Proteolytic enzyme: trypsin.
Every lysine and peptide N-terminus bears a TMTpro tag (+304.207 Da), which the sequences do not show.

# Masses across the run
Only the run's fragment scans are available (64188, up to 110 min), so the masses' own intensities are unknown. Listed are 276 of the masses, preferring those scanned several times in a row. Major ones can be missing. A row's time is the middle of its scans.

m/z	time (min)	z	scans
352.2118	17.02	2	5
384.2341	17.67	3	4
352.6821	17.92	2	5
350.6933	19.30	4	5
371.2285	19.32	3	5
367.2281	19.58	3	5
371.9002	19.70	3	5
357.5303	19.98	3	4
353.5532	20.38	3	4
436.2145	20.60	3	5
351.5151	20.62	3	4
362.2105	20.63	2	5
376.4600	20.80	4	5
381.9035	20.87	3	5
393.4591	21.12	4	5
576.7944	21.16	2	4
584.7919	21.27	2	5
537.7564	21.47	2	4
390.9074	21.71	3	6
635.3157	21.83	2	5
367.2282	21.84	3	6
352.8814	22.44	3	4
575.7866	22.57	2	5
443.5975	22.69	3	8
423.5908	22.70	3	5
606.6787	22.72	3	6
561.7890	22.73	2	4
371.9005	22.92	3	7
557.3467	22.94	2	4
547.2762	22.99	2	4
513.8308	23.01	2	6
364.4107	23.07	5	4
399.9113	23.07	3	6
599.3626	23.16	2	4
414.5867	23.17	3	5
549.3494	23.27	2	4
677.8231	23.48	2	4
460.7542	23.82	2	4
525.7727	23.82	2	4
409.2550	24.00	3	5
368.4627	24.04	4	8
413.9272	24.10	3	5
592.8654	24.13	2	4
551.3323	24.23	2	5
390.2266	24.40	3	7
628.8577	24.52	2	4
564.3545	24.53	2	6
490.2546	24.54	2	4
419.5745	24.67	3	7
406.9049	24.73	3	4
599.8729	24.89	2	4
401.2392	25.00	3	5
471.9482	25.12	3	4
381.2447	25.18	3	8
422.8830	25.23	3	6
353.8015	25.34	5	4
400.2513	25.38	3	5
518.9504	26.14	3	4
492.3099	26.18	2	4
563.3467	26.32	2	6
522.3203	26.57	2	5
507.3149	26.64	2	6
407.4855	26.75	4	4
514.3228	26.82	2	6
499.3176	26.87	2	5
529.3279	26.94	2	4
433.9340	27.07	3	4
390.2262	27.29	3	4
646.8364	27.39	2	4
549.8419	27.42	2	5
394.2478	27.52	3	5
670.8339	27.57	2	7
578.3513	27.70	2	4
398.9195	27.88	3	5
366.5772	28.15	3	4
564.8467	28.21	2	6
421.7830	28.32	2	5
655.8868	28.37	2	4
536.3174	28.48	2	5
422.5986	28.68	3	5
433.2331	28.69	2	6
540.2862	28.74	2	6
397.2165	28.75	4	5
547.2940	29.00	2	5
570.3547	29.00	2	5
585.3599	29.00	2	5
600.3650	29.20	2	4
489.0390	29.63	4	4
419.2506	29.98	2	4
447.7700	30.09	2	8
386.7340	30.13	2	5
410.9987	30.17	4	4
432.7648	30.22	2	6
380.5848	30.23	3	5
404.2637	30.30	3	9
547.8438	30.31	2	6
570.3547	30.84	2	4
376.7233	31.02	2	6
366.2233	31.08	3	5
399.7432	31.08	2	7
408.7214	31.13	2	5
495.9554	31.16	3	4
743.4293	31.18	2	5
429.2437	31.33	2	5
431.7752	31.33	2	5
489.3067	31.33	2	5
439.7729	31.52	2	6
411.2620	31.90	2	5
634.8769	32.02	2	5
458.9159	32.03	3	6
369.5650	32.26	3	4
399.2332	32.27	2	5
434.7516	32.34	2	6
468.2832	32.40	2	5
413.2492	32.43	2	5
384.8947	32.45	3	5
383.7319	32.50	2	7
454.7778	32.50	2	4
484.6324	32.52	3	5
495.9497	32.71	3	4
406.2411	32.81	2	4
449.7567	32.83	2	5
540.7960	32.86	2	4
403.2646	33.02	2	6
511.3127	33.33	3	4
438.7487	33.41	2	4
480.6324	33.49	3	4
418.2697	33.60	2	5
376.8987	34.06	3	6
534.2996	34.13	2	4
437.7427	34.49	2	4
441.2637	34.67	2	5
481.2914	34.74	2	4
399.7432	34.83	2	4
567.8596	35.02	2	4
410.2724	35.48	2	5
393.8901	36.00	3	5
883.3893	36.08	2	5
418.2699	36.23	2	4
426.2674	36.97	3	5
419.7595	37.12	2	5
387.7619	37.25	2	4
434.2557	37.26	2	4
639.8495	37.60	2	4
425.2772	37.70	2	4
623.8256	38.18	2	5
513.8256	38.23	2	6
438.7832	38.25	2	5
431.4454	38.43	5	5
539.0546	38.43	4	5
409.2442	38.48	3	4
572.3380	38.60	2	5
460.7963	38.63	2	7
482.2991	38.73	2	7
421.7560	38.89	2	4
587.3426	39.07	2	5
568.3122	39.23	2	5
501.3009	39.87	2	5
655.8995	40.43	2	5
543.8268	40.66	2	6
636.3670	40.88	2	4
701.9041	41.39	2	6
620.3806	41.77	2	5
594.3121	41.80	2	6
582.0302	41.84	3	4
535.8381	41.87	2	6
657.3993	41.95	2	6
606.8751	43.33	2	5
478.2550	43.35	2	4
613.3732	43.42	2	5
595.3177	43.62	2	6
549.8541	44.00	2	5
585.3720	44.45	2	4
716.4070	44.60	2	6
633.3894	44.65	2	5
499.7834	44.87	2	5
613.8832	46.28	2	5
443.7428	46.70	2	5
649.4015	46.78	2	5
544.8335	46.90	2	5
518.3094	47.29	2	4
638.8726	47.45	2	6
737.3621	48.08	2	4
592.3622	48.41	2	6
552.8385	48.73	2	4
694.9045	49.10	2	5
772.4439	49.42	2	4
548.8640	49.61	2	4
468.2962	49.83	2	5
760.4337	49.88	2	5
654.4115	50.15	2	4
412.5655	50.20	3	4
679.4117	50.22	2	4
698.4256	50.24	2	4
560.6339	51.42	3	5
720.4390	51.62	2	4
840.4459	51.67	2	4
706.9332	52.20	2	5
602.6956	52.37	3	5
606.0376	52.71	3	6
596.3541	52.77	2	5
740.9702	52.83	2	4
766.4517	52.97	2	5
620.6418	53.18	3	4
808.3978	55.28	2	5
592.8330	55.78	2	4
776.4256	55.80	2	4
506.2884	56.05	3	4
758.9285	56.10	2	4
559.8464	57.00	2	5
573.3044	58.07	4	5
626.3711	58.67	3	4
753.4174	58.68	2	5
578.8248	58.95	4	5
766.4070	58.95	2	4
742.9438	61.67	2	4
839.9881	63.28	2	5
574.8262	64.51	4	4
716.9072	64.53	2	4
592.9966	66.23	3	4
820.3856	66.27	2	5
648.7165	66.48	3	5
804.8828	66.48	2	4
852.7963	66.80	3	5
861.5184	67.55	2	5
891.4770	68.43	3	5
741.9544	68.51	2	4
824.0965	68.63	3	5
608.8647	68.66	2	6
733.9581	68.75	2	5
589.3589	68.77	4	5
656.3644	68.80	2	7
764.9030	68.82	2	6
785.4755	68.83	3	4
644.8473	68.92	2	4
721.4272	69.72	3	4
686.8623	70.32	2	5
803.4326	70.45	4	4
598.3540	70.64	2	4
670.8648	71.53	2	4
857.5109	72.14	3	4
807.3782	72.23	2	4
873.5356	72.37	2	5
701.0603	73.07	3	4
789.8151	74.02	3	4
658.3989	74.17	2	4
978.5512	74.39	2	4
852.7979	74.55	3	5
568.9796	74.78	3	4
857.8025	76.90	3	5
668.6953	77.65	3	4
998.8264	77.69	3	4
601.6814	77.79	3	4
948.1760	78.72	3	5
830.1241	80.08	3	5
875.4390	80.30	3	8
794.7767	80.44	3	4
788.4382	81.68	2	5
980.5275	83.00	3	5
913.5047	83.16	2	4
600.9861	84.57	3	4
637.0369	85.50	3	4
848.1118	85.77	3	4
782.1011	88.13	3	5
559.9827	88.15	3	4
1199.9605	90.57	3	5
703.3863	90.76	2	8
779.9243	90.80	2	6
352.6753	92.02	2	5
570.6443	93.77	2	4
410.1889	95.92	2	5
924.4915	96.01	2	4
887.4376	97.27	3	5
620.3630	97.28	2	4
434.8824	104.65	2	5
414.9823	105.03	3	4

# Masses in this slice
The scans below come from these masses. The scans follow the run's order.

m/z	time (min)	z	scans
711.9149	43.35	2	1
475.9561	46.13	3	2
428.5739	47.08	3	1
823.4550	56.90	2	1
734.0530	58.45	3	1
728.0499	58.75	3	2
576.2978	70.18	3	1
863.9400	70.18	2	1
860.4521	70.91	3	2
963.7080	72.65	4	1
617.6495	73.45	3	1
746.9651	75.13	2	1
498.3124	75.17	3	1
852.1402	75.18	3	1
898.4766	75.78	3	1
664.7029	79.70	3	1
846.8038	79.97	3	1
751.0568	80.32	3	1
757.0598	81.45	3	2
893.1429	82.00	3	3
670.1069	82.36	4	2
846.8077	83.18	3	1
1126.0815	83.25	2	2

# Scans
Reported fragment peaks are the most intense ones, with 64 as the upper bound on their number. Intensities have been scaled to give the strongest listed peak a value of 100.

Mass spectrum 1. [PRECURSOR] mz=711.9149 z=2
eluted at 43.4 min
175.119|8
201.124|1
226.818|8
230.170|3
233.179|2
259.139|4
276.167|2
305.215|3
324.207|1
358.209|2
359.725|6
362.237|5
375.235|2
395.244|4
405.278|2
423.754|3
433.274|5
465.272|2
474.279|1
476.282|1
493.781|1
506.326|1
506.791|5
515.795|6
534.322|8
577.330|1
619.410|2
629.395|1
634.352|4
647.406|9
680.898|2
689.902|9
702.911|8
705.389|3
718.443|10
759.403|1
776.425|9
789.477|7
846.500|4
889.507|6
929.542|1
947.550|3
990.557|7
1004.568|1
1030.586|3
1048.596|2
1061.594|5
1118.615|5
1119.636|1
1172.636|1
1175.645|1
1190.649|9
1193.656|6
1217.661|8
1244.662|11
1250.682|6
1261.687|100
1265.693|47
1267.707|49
Proposed peptide: GATIAAGTTVTR, 99%
Fragment assignments: {"718.44": "b5", "776.43": "y8", "647.41": "b4", "702.91": "precursor-H2O^2", "534.32": "b3", "175.12": "y1", "789.48": "b6", "990.56": "y10", "889.51": "y9", "433.27": "b2", "362.24": "b1", "1061.59": "y11", "846.50": "b7", "259.14": "y2-NH3", "634.35": "y6", "705.39": "y7", "947.55": "b8", "1030.59": "b9-H2O", "305.22": "cleaved tag", "375.24": "y3", "1048.60": "b9", "276.17": "y2", "405.28": "a2", "358.21": "y3-NH3", "619.41": "a4", "629.40": "b4-H2O", "476.28": "y4", "759.40": "y8-NH3", "577.33": "y5", "506.33": "a3", "929.54": "b8-H2O"}

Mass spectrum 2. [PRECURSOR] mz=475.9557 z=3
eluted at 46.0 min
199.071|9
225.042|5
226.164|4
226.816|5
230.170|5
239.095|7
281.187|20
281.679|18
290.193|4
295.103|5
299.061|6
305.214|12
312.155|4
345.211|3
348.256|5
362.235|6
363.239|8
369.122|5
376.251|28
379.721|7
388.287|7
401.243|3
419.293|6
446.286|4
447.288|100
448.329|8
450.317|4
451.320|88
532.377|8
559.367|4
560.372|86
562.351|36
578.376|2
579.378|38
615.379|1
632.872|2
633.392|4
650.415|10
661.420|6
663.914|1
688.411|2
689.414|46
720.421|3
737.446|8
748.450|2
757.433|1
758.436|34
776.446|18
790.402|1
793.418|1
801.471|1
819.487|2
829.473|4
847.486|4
Proposed peptide: AALESAQK, 99%
Fragment assignments: {"447.29": "b2", "451.32": "y1", "560.37": "b3", "689.41": "b4", "579.38": "y2", "562.35": "y2-NH3", "758.44": "b5-H2O", "376.25": "b1", "776.45": "b5", "281.68": "y2-NH3^2", "305.21": "cleaved tag", "650.42": "y3", "532.38": "a3", "737.45": "y4", "419.29": "a2", "661.42": "a4", "348.26": "a1", "829.47": "b6-H2O", "847.49": "b6", "290.19": "y2^2", "226.16": "y1^2", "633.39": "y3-NH3", "720.42": "y4-NH3", "748.45": "a5", "819.49": "a6"}

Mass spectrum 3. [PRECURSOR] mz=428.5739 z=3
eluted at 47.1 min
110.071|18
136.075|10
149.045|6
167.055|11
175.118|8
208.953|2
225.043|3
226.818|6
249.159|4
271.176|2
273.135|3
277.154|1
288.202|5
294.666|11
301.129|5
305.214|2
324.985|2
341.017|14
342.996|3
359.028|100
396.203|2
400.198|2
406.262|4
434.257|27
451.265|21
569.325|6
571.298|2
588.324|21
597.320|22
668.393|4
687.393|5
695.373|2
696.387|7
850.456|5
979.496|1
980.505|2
Proposed peptide: EYVHYIR, 65%; EYVHYLR, 35%
Fragment assignments, taking the likeliest candidate: {"434.26": "b1", "597.32": "b2", "451.27": "y3", "588.32": "y4", "110.07": "immonium H", "294.67": "y4^2", "136.08": "immonium Y", "175.12": "y1", "696.39": "b3", "569.33": "a2", "687.39": "y5", "301.13": "internal-HY", "850.46": "y6", "288.20": "y2", "249.16": "internal-YI-CO", "406.26": "a1", "668.39": "a3", "273.14": "internal-HY-CO", "305.21": "cleaved tag", "571.30": "y4-NH3", "400.20": "internal-YVH", "271.18": "y2-NH3", "277.15": "internal-YI"}

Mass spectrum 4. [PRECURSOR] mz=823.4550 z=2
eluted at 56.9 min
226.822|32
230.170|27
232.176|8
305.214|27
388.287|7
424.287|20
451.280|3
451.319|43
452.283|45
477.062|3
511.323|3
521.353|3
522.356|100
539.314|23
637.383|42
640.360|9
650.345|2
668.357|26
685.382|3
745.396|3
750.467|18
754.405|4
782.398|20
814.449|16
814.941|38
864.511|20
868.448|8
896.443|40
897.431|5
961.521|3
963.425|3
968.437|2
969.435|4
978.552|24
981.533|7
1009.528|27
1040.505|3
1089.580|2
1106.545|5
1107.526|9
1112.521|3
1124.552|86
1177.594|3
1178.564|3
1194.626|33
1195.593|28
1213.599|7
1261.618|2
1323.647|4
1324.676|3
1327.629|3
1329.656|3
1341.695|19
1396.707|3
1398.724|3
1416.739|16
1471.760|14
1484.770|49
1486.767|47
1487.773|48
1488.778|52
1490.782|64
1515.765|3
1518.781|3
Proposed peptide: FSENNLDAK, 99%
Fragment assignments: {"522.36": "y2", "1124.55": "b7", "452.28": "b1", "451.32": "y1", "637.38": "y3", "896.44": "b5", "814.94": "precursor-NH3^2", "1194.63": "y8", "1195.59": "b8", "1009.53": "b6", "305.21": "cleaved tag", "668.36": "b3", "978.55": "y6", "539.31": "b2", "782.40": "b4", "864.51": "y5", "424.29": "a1", "750.47": "y4", "814.45": "precursor-H2O^2", "1107.53": "b7-NH3", "640.36": "a3", "868.45": "a5", "981.53": "a6", "1106.55": "b7-H2O", "754.41": "a4", "1178.56": "b8-NH3", "961.52": "y6-NH3", "511.32": "a2", "1089.58": "y7-H2O", "650.35": "b3-H2O"}

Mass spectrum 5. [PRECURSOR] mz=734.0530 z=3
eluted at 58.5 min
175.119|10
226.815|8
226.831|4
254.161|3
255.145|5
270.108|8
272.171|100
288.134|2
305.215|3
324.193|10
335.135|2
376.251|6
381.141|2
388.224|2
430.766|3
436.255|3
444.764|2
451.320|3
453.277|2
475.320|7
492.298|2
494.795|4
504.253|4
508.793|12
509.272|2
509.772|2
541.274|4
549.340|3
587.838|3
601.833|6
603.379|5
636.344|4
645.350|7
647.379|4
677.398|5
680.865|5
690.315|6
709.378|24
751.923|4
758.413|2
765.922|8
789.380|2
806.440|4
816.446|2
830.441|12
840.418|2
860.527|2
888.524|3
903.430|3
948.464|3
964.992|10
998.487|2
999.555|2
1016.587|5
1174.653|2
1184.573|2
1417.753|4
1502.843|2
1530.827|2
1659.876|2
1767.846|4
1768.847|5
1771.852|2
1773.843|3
Proposed peptide: RADQIQWSAGIEPGDPR, 95%
Fragment assignments: {"272.17": "y2", "709.38": "b10^2", "830.44": "b12^2", "508.79": "b6^2", "175.12": "y1", "324.19": "b3^2", "964.99": "b15^2", "270.11": "internal-PGD", "765.92": "b11^2", "645.35": "b8^2", "601.83": "b7^2", "1016.59": "b6", "680.87": "b9^2", "255.15": "y2-NH3", "1417.75": "b10", "636.34": "b8-H2O^2", "647.38": "b3", "541.27": "y5", "436.26": "b5-NH3^2", "305.22": "cleaved tag", "888.52": "b5", "254.16": "y2-H2O", "388.22": "b4^2", "1659.88": "b12", "1530.83": "b11", "860.53": "a5", "758.41": "b4-NH3", "1502.84": "a11", "840.42": "y8", "1184.57": "y11", "999.56": "b6-NH3", "444.76": "b5^2", "998.49": "y10"}
Probable second peptide in the scan: MIQEQTM[Oxidation]LNVADNSGAR (3+), giving y5 504.25, b2 549.34, b3 677.40, y7 690.32, y8 789.38, b4 806.44, y9 903.43

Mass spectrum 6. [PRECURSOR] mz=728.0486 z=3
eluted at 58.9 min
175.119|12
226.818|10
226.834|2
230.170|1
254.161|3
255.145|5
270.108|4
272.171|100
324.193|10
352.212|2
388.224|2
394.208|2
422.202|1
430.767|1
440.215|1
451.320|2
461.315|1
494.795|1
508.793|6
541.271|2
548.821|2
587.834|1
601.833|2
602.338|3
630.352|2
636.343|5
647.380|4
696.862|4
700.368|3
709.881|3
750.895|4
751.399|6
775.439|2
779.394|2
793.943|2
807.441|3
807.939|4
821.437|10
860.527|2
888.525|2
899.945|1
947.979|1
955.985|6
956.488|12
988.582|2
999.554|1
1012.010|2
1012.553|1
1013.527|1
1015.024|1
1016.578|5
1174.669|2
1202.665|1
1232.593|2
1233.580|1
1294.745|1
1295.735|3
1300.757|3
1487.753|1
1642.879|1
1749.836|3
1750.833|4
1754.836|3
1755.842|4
Compared with scan 5, this peptide measures about 18.01 Da lighter. Recurring here: that scan's b4^2, b5, b6, b6^2, b7^2, y1, y2 and y5. Moved by the same mass, divided by the ion's charge: that scan's b8^2 to 636.34, b10^2 to 700.37, b12^2 to 821.44, b15^2 to 955.99.
Proposed peptide: RADQIQWS[Dehydrated]AGIEPGDPR, 90%
Fragment assignments: {"272.17": "y2", "175.12": "y1", "956.49": "b15^2 iso1", "324.19": "b3^2", "821.44": "b12^2", "955.99": "b15^2", "508.79": "b6^2", "255.15": "y2-NH3", "636.34": "b8^2", "1016.58": "b6", "647.38": "b3", "270.11": "internal-PGD", "254.16": "y2-H2O", "700.37": "b10^2", "602.34": "b7^2 iso1", "541.27": "y5", "888.53": "b5", "860.53": "a5", "601.83": "b7^2", "775.44": "b4", "388.22": "b4^2", "630.35": "b3-NH3", "1174.67": "a7", "988.58": "a6", "1202.67": "b7", "999.55": "b6-NH3", "461.32": "b1"}

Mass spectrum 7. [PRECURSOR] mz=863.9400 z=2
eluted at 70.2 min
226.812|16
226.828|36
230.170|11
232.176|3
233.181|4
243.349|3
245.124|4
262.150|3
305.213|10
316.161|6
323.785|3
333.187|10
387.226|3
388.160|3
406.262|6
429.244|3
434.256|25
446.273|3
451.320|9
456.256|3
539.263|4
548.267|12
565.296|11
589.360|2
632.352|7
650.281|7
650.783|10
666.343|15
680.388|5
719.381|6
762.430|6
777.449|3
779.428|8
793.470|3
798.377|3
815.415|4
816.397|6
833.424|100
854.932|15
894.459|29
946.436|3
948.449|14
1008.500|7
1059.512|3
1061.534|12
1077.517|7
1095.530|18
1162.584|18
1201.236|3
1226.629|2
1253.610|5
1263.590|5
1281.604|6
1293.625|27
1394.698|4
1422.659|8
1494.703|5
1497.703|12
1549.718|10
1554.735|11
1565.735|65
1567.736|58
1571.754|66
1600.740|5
Proposed peptide: EMTIDNSWIASR, 99%
Fragment assignments: {"833.42": "y7", "894.46": "b5", "1293.63": "y11", "434.26": "b1", "1095.53": "b7", "1162.58": "y10", "666.34": "b3", "854.93": "precursor-H2O^2", "948.45": "y8", "1061.53": "y9", "565.30": "b2", "333.19": "y3", "305.21": "cleaved tag", "779.43": "b4", "1077.52": "b7-H2O", "632.35": "y5", "1008.50": "b6", "406.26": "a1", "719.38": "y6", "316.16": "y3-NH3", "816.40": "y7-NH3", "1281.60": "b8", "1263.59": "b8-H2O", "1253.61": "a8", "1394.70": "b9", "815.42": "y7-H2O", "245.12": "y2-NH3", "262.15": "y2", "446.27": "y4", "429.24": "y4-NH3", "388.16": "internal-NSW"}

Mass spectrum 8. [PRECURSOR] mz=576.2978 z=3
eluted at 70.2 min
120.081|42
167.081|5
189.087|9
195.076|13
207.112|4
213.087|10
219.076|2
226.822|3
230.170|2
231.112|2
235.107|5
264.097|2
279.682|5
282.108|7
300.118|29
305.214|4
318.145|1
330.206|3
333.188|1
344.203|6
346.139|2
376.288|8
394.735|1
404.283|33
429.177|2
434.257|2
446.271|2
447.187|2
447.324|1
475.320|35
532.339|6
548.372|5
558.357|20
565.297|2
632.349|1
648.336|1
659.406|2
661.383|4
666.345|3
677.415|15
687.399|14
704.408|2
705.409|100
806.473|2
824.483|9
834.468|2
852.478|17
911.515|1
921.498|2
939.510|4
The same neutral mass as scan 7, at another charge and at about the same time. Recurring here: scan 7's b1, b2, b3, y3, y4 and y5.
Proposed peptide: EMTIDNSWIASR, 90%
Fragment assignments: {"305.21": "cleaved tag", "666.35": "b3", "446.27": "y4", "565.30": "b2", "434.26": "b1", "632.35": "y5", "648.34": "b3-H2O", "333.19": "y3"}

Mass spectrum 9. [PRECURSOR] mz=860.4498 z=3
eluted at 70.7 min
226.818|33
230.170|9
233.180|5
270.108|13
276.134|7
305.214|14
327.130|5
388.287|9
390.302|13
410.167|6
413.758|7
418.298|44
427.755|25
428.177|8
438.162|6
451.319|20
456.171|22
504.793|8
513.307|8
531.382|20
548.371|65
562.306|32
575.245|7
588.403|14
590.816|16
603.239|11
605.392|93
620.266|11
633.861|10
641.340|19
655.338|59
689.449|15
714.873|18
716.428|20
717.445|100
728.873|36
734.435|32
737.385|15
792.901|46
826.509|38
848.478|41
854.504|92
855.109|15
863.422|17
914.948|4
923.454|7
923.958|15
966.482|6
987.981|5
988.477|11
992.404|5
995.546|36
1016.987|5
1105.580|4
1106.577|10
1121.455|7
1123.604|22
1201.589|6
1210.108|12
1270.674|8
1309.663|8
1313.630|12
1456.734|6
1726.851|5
Proposed peptide: ILGEHPGDGEFQFNEGPK, 99%
Fragment assignments: {"717.45": "b4", "605.39": "y3", "854.50": "b5", "548.37": "y2", "655.34": "b10^2", "792.90": "b12^2", "418.30": "b1", "848.48": "y5", "826.51": "a5", "995.55": "y6", "728.87": "b11^2", "562.31": "b8^2", "734.44": "y4", "427.76": "b5^2", "456.17": "internal-PGDGE", "1123.60": "b8", "451.32": "y1", "531.38": "b2", "716.43": "y4-H2O", "863.42": "y13^2", "590.82": "b9^2", "689.45": "a4", "588.40": "b3", "305.21": "cleaved tag", "390.30": "a1", "270.11": "internal-PGD", "603.24": "internal-PGDGEF", "1106.58": "y7-NH3", "504.79": "b7^2", "1309.66": "b10", "1270.67": "y8", "923.45": "b14^2", "276.13": "internal-FQ", "1456.73": "b11", "987.98": "b15^2", "327.13": "internal-PGDG", "914.95": "b14-NH3^2"}

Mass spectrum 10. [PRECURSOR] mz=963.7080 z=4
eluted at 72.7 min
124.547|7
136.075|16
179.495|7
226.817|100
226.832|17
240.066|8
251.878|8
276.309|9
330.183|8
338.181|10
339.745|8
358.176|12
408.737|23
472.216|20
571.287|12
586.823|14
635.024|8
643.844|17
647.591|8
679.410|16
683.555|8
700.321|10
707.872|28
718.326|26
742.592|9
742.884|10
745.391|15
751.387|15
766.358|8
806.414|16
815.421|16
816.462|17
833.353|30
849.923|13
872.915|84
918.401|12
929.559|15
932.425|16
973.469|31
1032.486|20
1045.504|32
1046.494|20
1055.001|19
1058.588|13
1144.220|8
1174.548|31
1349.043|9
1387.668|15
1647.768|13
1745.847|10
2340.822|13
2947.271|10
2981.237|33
Proposed peptide: LFNHLENNQSQSNGGYPPYNVELVDENHYR, 90%
Fragment assignments: {"872.92": "y14^2", "1045.50": "y8", "1174.55": "y9", "833.35": "y6", "707.87": "b9^2", "718.33": "y5", "408.74": "b4^2", "472.22": "internal-PPYN", "643.84": "b8^2", "816.46": "b4", "136.08": "immonium Y", "815.42": "b11^2", "679.41": "b3", "932.43": "y7", "806.41": "b11-H2O^2", "1387.67": "y11", "751.39": "b10^2", "929.56": "b5", "586.82": "b7^2", "1058.59": "b6", "849.92": "b12-H2O^2", "1647.77": "y13", "358.18": "internal-YPP", "571.29": "internal-PPYNV", "742.88": "b10-NH3^2", "700.32": "y5-H2O", "338.18": "y2"}

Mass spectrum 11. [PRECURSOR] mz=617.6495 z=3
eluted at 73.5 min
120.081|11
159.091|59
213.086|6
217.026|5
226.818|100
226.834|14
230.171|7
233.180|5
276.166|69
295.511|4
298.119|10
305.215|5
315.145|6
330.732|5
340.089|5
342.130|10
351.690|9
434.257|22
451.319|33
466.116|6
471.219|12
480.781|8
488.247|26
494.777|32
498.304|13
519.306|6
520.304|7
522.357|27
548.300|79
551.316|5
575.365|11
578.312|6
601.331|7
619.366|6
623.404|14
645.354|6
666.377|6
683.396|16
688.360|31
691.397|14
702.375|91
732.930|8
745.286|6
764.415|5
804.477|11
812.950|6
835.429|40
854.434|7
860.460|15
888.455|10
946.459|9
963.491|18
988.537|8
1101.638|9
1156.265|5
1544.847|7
Proposed peptide: ENPGWQFSIPDTR, 99%
Fragment assignments: {"702.38": "b4", "548.30": "b2", "276.17": "y2", "159.09": "immonium W", "835.43": "y7", "688.36": "y6", "488.25": "y4", "434.26": "b1", "963.49": "y8", "860.46": "a5", "471.22": "y4-NH3", "120.08": "immonium F", "888.46": "b5", "946.46": "y8-NH3", "520.30": "a2", "601.33": "y5", "645.35": "b3", "213.09": "internal-PD", "315.15": "internal-WQ", "305.22": "cleaved tag"}

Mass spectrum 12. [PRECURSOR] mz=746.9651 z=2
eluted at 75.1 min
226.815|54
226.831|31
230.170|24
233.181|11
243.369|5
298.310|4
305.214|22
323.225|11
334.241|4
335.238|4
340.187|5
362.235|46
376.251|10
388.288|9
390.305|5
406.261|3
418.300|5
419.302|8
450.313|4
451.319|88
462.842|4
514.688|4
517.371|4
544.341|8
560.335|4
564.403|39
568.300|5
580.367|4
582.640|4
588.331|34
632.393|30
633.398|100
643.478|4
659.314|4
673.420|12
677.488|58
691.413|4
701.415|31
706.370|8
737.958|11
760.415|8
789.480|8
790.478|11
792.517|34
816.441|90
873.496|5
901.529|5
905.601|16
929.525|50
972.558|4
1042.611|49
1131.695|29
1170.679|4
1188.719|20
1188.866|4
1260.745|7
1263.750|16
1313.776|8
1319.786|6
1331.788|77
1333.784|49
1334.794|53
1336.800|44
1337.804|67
Proposed peptide: GPEIDLLK, 99%
Fragment assignments: {"816.44": "b5", "451.32": "y1", "677.49": "y3", "929.53": "b6", "1042.61": "b7", "362.24": "b1", "564.40": "y2", "792.52": "y4", "588.33": "b3", "701.42": "b4", "1131.70": "y7", "305.21": "cleaved tag", "905.60": "y5", "673.42": "a4", "737.96": "precursor-H2O^2", "340.19": "internal-PEI", "568.30": "internal-PEIDL", "901.53": "a6", "334.24": "a1", "560.34": "a3"}

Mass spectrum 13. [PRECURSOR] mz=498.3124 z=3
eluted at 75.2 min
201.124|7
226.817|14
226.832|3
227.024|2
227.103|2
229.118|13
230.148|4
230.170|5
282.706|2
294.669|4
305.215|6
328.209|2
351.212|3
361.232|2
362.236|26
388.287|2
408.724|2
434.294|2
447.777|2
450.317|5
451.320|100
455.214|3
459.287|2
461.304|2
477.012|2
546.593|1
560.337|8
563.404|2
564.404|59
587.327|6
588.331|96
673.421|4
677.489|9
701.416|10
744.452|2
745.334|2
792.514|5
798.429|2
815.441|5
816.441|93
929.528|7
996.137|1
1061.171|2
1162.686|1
Same neutral mass as scan 12, in a different charge state and at about the same time. Shared peaks include scan 12's b3, b4, b5, b6, y1, y2, y3 and y4.
Proposed peptide: GPEIDLLK, 99%
Fragment assignments: {"451.32": "y1", "588.33": "b3", "816.44": "b5", "564.40": "y2", "362.24": "b1", "229.12": "internal-ID", "701.42": "b4", "677.49": "y3", "560.34": "a3", "929.53": "b6", "201.12": "internal-ID-CO", "305.22": "cleaved tag", "792.51": "y4", "673.42": "a4", "455.21": "internal-PEID", "434.29": "y1-NH3", "227.10": "internal-PE", "459.29": "b2", "282.71": "y2^2", "798.43": "b5-H2O"}

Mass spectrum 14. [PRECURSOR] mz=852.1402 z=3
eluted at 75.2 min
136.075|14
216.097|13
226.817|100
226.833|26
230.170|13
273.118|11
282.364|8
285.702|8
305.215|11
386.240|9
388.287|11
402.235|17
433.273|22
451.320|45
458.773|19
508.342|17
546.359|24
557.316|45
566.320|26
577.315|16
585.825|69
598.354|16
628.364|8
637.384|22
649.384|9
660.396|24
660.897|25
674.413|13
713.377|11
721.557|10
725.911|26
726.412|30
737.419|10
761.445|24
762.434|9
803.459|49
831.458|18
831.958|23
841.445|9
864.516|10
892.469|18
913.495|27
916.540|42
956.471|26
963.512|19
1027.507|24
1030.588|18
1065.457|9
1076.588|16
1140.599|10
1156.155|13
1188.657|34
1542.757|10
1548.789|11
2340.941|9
Proposed peptide: QIQEINTGILIAN[Deamidated]GADM[Oxidation]K, 99%
Fragment assignments: {"803.46": "b4", "451.32": "y1", "916.54": "b5", "1188.66": "b8", "956.47": "y6", "546.36": "b2", "1027.51": "y7", "433.27": "b1", "963.51": "y7-CH4SO", "1030.59": "b6", "892.47": "y6-CH4SO", "598.35": "y2", "1076.59": "y8-CH4SO", "674.41": "b3", "273.12": "internal-NTG", "305.22": "cleaved tag", "713.38": "y3", "1140.60": "y8", "841.45": "y5", "649.38": "y3-CH4SO"}

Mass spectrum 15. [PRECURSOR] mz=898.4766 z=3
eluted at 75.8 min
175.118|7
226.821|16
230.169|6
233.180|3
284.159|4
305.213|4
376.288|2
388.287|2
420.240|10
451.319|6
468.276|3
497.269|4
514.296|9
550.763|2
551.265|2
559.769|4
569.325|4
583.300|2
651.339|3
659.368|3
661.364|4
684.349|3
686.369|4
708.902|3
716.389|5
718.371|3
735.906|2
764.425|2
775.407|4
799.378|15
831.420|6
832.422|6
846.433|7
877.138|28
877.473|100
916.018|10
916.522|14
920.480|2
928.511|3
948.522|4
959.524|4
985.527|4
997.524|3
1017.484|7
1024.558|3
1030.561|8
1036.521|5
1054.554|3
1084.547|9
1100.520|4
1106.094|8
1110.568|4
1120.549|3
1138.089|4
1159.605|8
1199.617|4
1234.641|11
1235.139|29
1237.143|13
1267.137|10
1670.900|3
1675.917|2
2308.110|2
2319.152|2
Proposed peptide: DYTDGM[Oxidation]KVEALANFPIER, 99%
Fragment assignments: {"877.14": "precursor-CH4SO^3", "799.38": "b4", "420.24": "b1", "514.30": "y4", "1030.56": "y9", "1159.61": "y10", "846.43": "y7", "175.12": "y1", "832.42": "b9^2", "305.21": "cleaved tag", "661.36": "y5", "775.41": "y6", "959.52": "y8", "497.27": "y4-NH3", "718.37": "b7^2", "684.35": "b3", "583.30": "b2"}
Probable second peptide in the scan: YTFDGETVTLSPSQGVNQLHGGPEGFDK (4+), giving y1 451.32, b2 569.33, b3 716.39, b4 831.42, b6 1017.48, y8 1110.57

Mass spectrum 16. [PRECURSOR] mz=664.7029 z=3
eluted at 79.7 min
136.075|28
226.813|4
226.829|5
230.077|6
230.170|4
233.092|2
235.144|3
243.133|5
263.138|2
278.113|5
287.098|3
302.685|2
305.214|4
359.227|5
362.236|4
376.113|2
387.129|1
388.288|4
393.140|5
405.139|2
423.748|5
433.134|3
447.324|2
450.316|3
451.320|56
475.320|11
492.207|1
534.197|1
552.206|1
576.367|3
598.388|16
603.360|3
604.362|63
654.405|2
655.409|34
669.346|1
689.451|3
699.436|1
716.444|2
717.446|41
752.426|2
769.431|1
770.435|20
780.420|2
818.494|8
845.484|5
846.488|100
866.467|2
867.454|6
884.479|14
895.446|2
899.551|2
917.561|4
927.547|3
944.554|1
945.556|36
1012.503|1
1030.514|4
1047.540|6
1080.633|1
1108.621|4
Proposed peptide: GLELEVYNDGFK, 99%
Fragment assignments: {"846.49": "b5", "604.36": "b3", "451.32": "y1", "717.45": "b4", "945.56": "b6", "655.41": "y3", "136.08": "immonium Y", "770.44": "y4", "598.39": "y2", "884.48": "y5", "475.32": "b2", "818.49": "a5", "230.08": "internal-ND", "867.45": "y5-NH3", "1047.54": "y6", "278.11": "internal-YN", "393.14": "internal-YND", "243.13": "internal-LE", "362.24": "b1", "305.21": "cleaved tag", "1030.51": "y6-NH3", "917.56": "a6", "1108.62": "b7", "689.45": "a4", "235.14": "internal-VY-CO", "927.55": "b6-H2O", "576.37": "a3", "287.10": "internal-NDG", "866.47": "y5-H2O", "447.32": "a2", "752.43": "y4-H2O", "263.14": "internal-VY", "699.44": "b4-H2O", "492.21": "internal-VYND", "1080.63": "a7"}

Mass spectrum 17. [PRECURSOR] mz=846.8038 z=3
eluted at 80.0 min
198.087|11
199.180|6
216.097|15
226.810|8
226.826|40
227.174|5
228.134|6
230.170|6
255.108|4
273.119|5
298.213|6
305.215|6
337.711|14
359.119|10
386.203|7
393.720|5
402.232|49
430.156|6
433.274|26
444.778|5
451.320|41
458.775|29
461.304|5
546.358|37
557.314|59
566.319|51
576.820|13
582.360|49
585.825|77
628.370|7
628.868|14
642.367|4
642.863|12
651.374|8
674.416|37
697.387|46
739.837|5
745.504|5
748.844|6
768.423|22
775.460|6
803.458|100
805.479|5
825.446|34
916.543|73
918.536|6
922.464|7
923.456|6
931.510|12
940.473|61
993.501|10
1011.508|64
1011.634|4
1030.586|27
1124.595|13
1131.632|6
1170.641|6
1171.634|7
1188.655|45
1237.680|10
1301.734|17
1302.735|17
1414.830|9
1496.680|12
Relative to scan 14, the neutral mass is about 16.01 Da lighter. Recurring here: scan 14's b1, b2, b3, b4, b5, b6, b8 and y1. Moved by the same mass: that scan's y5 to 825.45, y6 to 940.47, y7 to 1011.51, y8 to 1124.60.
Proposed peptide: QIQEINTGILIAN[Deamidated]GADMK, 99%
Fragment assignments: {"803.46": "b4", "916.54": "b5", "1011.51": "y7", "940.47": "y6", "582.36": "y2", "697.39": "y3", "1188.66": "b8", "451.32": "y1", "546.36": "b2", "674.42": "b3", "825.45": "y5", "1030.59": "b6", "433.27": "b1", "768.42": "y4", "1302.74": "b9 iso1", "1301.73": "b9", "216.10": "internal-NT", "1124.60": "y8", "198.09": "internal-NT-H2O", "993.50": "y7-H2O", "1237.68": "y9", "359.12": "internal-N[Deamidated]GAD", "1414.83": "b10", "386.20": "internal-INTG", "922.46": "y6-H2O", "1171.63": "b8-NH3", "1131.63": "b7", "305.22": "cleaved tag", "775.46": "a4", "228.13": "internal-IN", "1170.64": "b8-H2O", "199.18": "internal-IL-CO", "298.21": "internal-LIA", "273.12": "internal-NTG", "227.17": "internal-IL", "255.11": "internal-NTG-H2O"}

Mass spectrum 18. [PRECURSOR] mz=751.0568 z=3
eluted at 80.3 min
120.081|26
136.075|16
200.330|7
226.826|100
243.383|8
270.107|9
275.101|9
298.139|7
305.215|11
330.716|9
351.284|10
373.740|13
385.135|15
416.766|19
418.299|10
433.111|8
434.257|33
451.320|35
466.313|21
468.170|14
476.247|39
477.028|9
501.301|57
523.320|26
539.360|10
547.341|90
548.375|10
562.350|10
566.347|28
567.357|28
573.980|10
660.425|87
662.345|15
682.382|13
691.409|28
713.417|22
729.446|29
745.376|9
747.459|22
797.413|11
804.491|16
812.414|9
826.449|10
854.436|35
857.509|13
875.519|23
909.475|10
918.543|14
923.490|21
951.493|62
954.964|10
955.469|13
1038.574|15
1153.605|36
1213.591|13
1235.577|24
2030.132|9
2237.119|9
Proposed peptide: unknown

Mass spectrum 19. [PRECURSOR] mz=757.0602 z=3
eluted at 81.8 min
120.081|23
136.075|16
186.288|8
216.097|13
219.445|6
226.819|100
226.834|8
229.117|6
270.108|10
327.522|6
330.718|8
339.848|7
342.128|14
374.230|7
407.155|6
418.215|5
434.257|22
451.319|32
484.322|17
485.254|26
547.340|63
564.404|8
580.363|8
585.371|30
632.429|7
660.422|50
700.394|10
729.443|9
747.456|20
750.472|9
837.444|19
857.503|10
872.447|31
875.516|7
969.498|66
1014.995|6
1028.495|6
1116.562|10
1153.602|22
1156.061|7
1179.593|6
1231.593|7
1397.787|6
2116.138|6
Proposed peptide: ELLSQYDFPGDDTPIVR, 99%
Fragment assignments: {"969.50": "y9", "547.34": "b2", "660.42": "b3", "872.45": "y8", "585.37": "y5", "485.25": "y9^2", "120.08": "immonium F", "434.26": "b1", "1153.60": "b7", "747.46": "b4", "484.32": "y4", "136.08": "immonium Y", "216.10": "internal-SQ", "1116.56": "y10", "700.39": "y6", "857.50": "b5-H2O", "270.11": "internal-PGD", "729.44": "b4-H2O", "1231.59": "y11", "875.52": "b5", "632.43": "a3", "407.16": "internal-QYD"}

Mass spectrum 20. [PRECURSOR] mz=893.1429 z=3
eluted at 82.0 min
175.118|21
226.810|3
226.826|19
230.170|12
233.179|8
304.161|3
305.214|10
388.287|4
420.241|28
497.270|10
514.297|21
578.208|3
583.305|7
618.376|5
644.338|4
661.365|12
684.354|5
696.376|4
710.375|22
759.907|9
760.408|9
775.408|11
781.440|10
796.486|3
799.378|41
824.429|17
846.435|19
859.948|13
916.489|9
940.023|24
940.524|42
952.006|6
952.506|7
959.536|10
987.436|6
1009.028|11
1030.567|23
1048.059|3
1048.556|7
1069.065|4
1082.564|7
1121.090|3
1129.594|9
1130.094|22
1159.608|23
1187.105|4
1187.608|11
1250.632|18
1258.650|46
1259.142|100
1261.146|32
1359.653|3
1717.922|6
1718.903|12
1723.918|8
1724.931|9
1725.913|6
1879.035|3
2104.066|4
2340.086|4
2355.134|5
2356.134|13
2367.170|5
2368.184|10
Against scan 15, the neutral mass is about 16.00 Da lighter. The peaks in common include that scan's b4, y1, y4, y5, y6, y8, y9 and y10. Moved by the same mass, divided by the ion's charge: scan 15's b7^2 to 710.38, b9^2 to 824.43.
Proposed peptide: DYTDGMKVEALANFPIER, 99%
Fragment assignments: {"940.52": "y14^2 iso1", "799.38": "b4", "420.24": "b1", "940.02": "y14^2", "1030.57": "y9", "1159.61": "y10", "710.38": "b7^2", "1130.09": "y17^2 iso1", "175.12": "y1", "514.30": "y4", "824.43": "b9^2", "859.95": "b10^2", "661.37": "y5", "1009.03": "b13^2", "775.41": "y6", "497.27": "y4-NH3", "959.54": "y8", "305.21": "cleaved tag", "1129.59": "y17^2", "760.41": "b8^2 iso1", "759.91": "b8^2", "916.49": "b11^2", "952.51": "b12^2 iso1", "1082.56": "b14^2", "583.31": "b2", "1048.56": "y16^2 iso1", "987.44": "b6", "952.01": "b12^2", "684.35": "b3", "644.34": "y5-NH3", "1048.06": "y16^2", "1879.04": "y14", "304.16": "y2"}

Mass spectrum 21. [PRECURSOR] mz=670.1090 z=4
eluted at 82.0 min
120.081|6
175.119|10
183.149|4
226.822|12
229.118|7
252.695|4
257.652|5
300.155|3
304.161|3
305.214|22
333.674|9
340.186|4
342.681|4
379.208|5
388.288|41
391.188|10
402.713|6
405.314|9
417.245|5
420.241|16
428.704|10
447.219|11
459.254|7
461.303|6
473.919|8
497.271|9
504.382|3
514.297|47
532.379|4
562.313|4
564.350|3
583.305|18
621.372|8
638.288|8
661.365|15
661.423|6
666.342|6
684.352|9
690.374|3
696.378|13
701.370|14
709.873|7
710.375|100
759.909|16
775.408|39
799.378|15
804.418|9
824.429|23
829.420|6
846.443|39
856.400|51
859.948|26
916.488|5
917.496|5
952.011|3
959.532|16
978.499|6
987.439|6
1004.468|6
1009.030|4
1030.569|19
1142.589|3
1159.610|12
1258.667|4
Same neutral mass as scan 20, in a different charge state and at about the same time. The peaks in common include scan 20's y1, y2, y4, y5, y6, y8, y9 and y10.
Proposed peptide: DYTDGMKVEALANFPIER, 99%
Fragment assignments: {"710.38": "b7^2", "856.40": "b5", "514.30": "y4", "846.44": "y7", "775.41": "y6", "859.95": "b10^2", "824.43": "b9^2", "305.21": "cleaved tag", "1030.57": "y9", "583.31": "b2", "759.91": "b8^2", "959.53": "y8", "420.24": "b1", "799.38": "b4", "661.37": "y5", "701.37": "b7-H2O^2", "1159.61": "y10", "175.12": "y1", "684.35": "b3", "497.27": "y4-NH3", "621.37": "internal-GMK", "229.12": "internal-VE", "120.08": "immonium F", "661.42": "internal-KVE", "987.44": "b6", "666.34": "b3-H2O", "829.42": "y7-NH3", "417.25": "y3", "257.65": "y4^2", "916.49": "b11^2", "1258.67": "y11", "1009.03": "b13^2", "532.38": "internal-KV", "340.19": "internal-PIE", "564.35": "internal-MK", "304.16": "y2", "300.16": "internal-VEA", "952.01": "b12^2", "1142.59": "y10-NH3", "504.38": "internal-KV-CO"}

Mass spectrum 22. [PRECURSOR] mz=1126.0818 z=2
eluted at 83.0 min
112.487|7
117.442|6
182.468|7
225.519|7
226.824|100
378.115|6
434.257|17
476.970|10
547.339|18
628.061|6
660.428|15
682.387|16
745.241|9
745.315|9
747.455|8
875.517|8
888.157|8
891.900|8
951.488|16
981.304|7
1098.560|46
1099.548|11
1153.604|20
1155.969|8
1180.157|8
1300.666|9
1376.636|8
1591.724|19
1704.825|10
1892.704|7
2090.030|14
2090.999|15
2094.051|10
Proposed peptide: ELLSQYDFPGDDT[Dehydrated]PIVR, 45%; ELLSQYDFPGDD[Dehydrated]TPIVR, 40%; something unlisted, 15%
Fragment assignments, taking the likeliest candidate: {"1098.56": "y10", "1153.60": "b7", "1591.72": "y14", "547.34": "b2", "434.26": "b1", "951.49": "y9", "682.39": "y6", "660.43": "b3", "1704.83": "y15", "1300.67": "b8", "747.46": "b4", "875.52": "b5", "1376.64": "y12"}

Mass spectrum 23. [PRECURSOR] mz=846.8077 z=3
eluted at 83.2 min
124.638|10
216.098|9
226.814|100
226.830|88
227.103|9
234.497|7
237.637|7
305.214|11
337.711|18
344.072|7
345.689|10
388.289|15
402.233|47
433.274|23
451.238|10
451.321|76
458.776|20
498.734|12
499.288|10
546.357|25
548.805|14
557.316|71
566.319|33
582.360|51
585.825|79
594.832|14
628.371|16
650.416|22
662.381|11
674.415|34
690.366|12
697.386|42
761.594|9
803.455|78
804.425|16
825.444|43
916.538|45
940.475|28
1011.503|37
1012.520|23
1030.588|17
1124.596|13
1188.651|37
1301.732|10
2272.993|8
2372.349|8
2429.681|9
The same precursor as scan 17, but 3 min later. Shared peaks include that scan's b9, y1, y2, y3, y5, y6, y7 and y8.
Proposed peptide: QIQEINTGILIAN[Deamidated]GADMK, 99%
Fragment assignments: {"803.46": "b4", "451.32": "y1", "582.36": "y2", "916.54": "b5", "825.44": "y5", "697.39": "y3", "1188.65": "b8", "1011.50": "y7", "674.42": "b3", "940.48": "y6", "546.36": "b2", "433.27": "b1", "1030.59": "b6", "1124.60": "y8", "305.21": "cleaved tag", "1301.73": "b9", "216.10": "internal-NT"}

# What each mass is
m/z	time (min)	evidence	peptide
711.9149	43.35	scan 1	GATIAAGTTVTR
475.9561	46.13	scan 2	AALESAQK
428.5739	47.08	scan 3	EYVHYIR (I or L uncertain)
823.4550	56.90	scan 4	FSENNLDAK
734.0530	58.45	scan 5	RADQIQWSAGIEPGDPR
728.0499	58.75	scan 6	RADQIQWS[Dehydrated]AGIEPGDPR
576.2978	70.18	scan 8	EMTIDNSWIASR
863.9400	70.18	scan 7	EMTIDNSWIASR
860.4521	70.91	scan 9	ILGEHPGDGEFQFNEGPK
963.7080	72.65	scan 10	LFNHLENNQSQSNGGYPPYNVELVDENHYR
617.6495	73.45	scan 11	ENPGWQFSIPDTR
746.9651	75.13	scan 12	GPEIDLLK
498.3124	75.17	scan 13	GPEIDLLK
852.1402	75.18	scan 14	QIQEINTGILIAN[Deamidated]GADM[Oxidation]K
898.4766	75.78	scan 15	DYTDGM[Oxidation]KVEALANFPIER
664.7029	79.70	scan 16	GLELEVYNDGFK
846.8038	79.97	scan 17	QIQEINTGILIAN[Deamidated]GADMK
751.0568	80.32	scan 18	no label
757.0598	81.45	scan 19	ELLSQYDFPGDDTPIVR
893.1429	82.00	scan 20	DYTDGMKVEALANFPIER
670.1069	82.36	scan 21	DYTDGMKVEALANFPIER
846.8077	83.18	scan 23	QIQEINTGILIAN[Deamidated]GADMK
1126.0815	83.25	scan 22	ELLSQYDFPGDDT[Dehydrated]PIVR (site uncertain)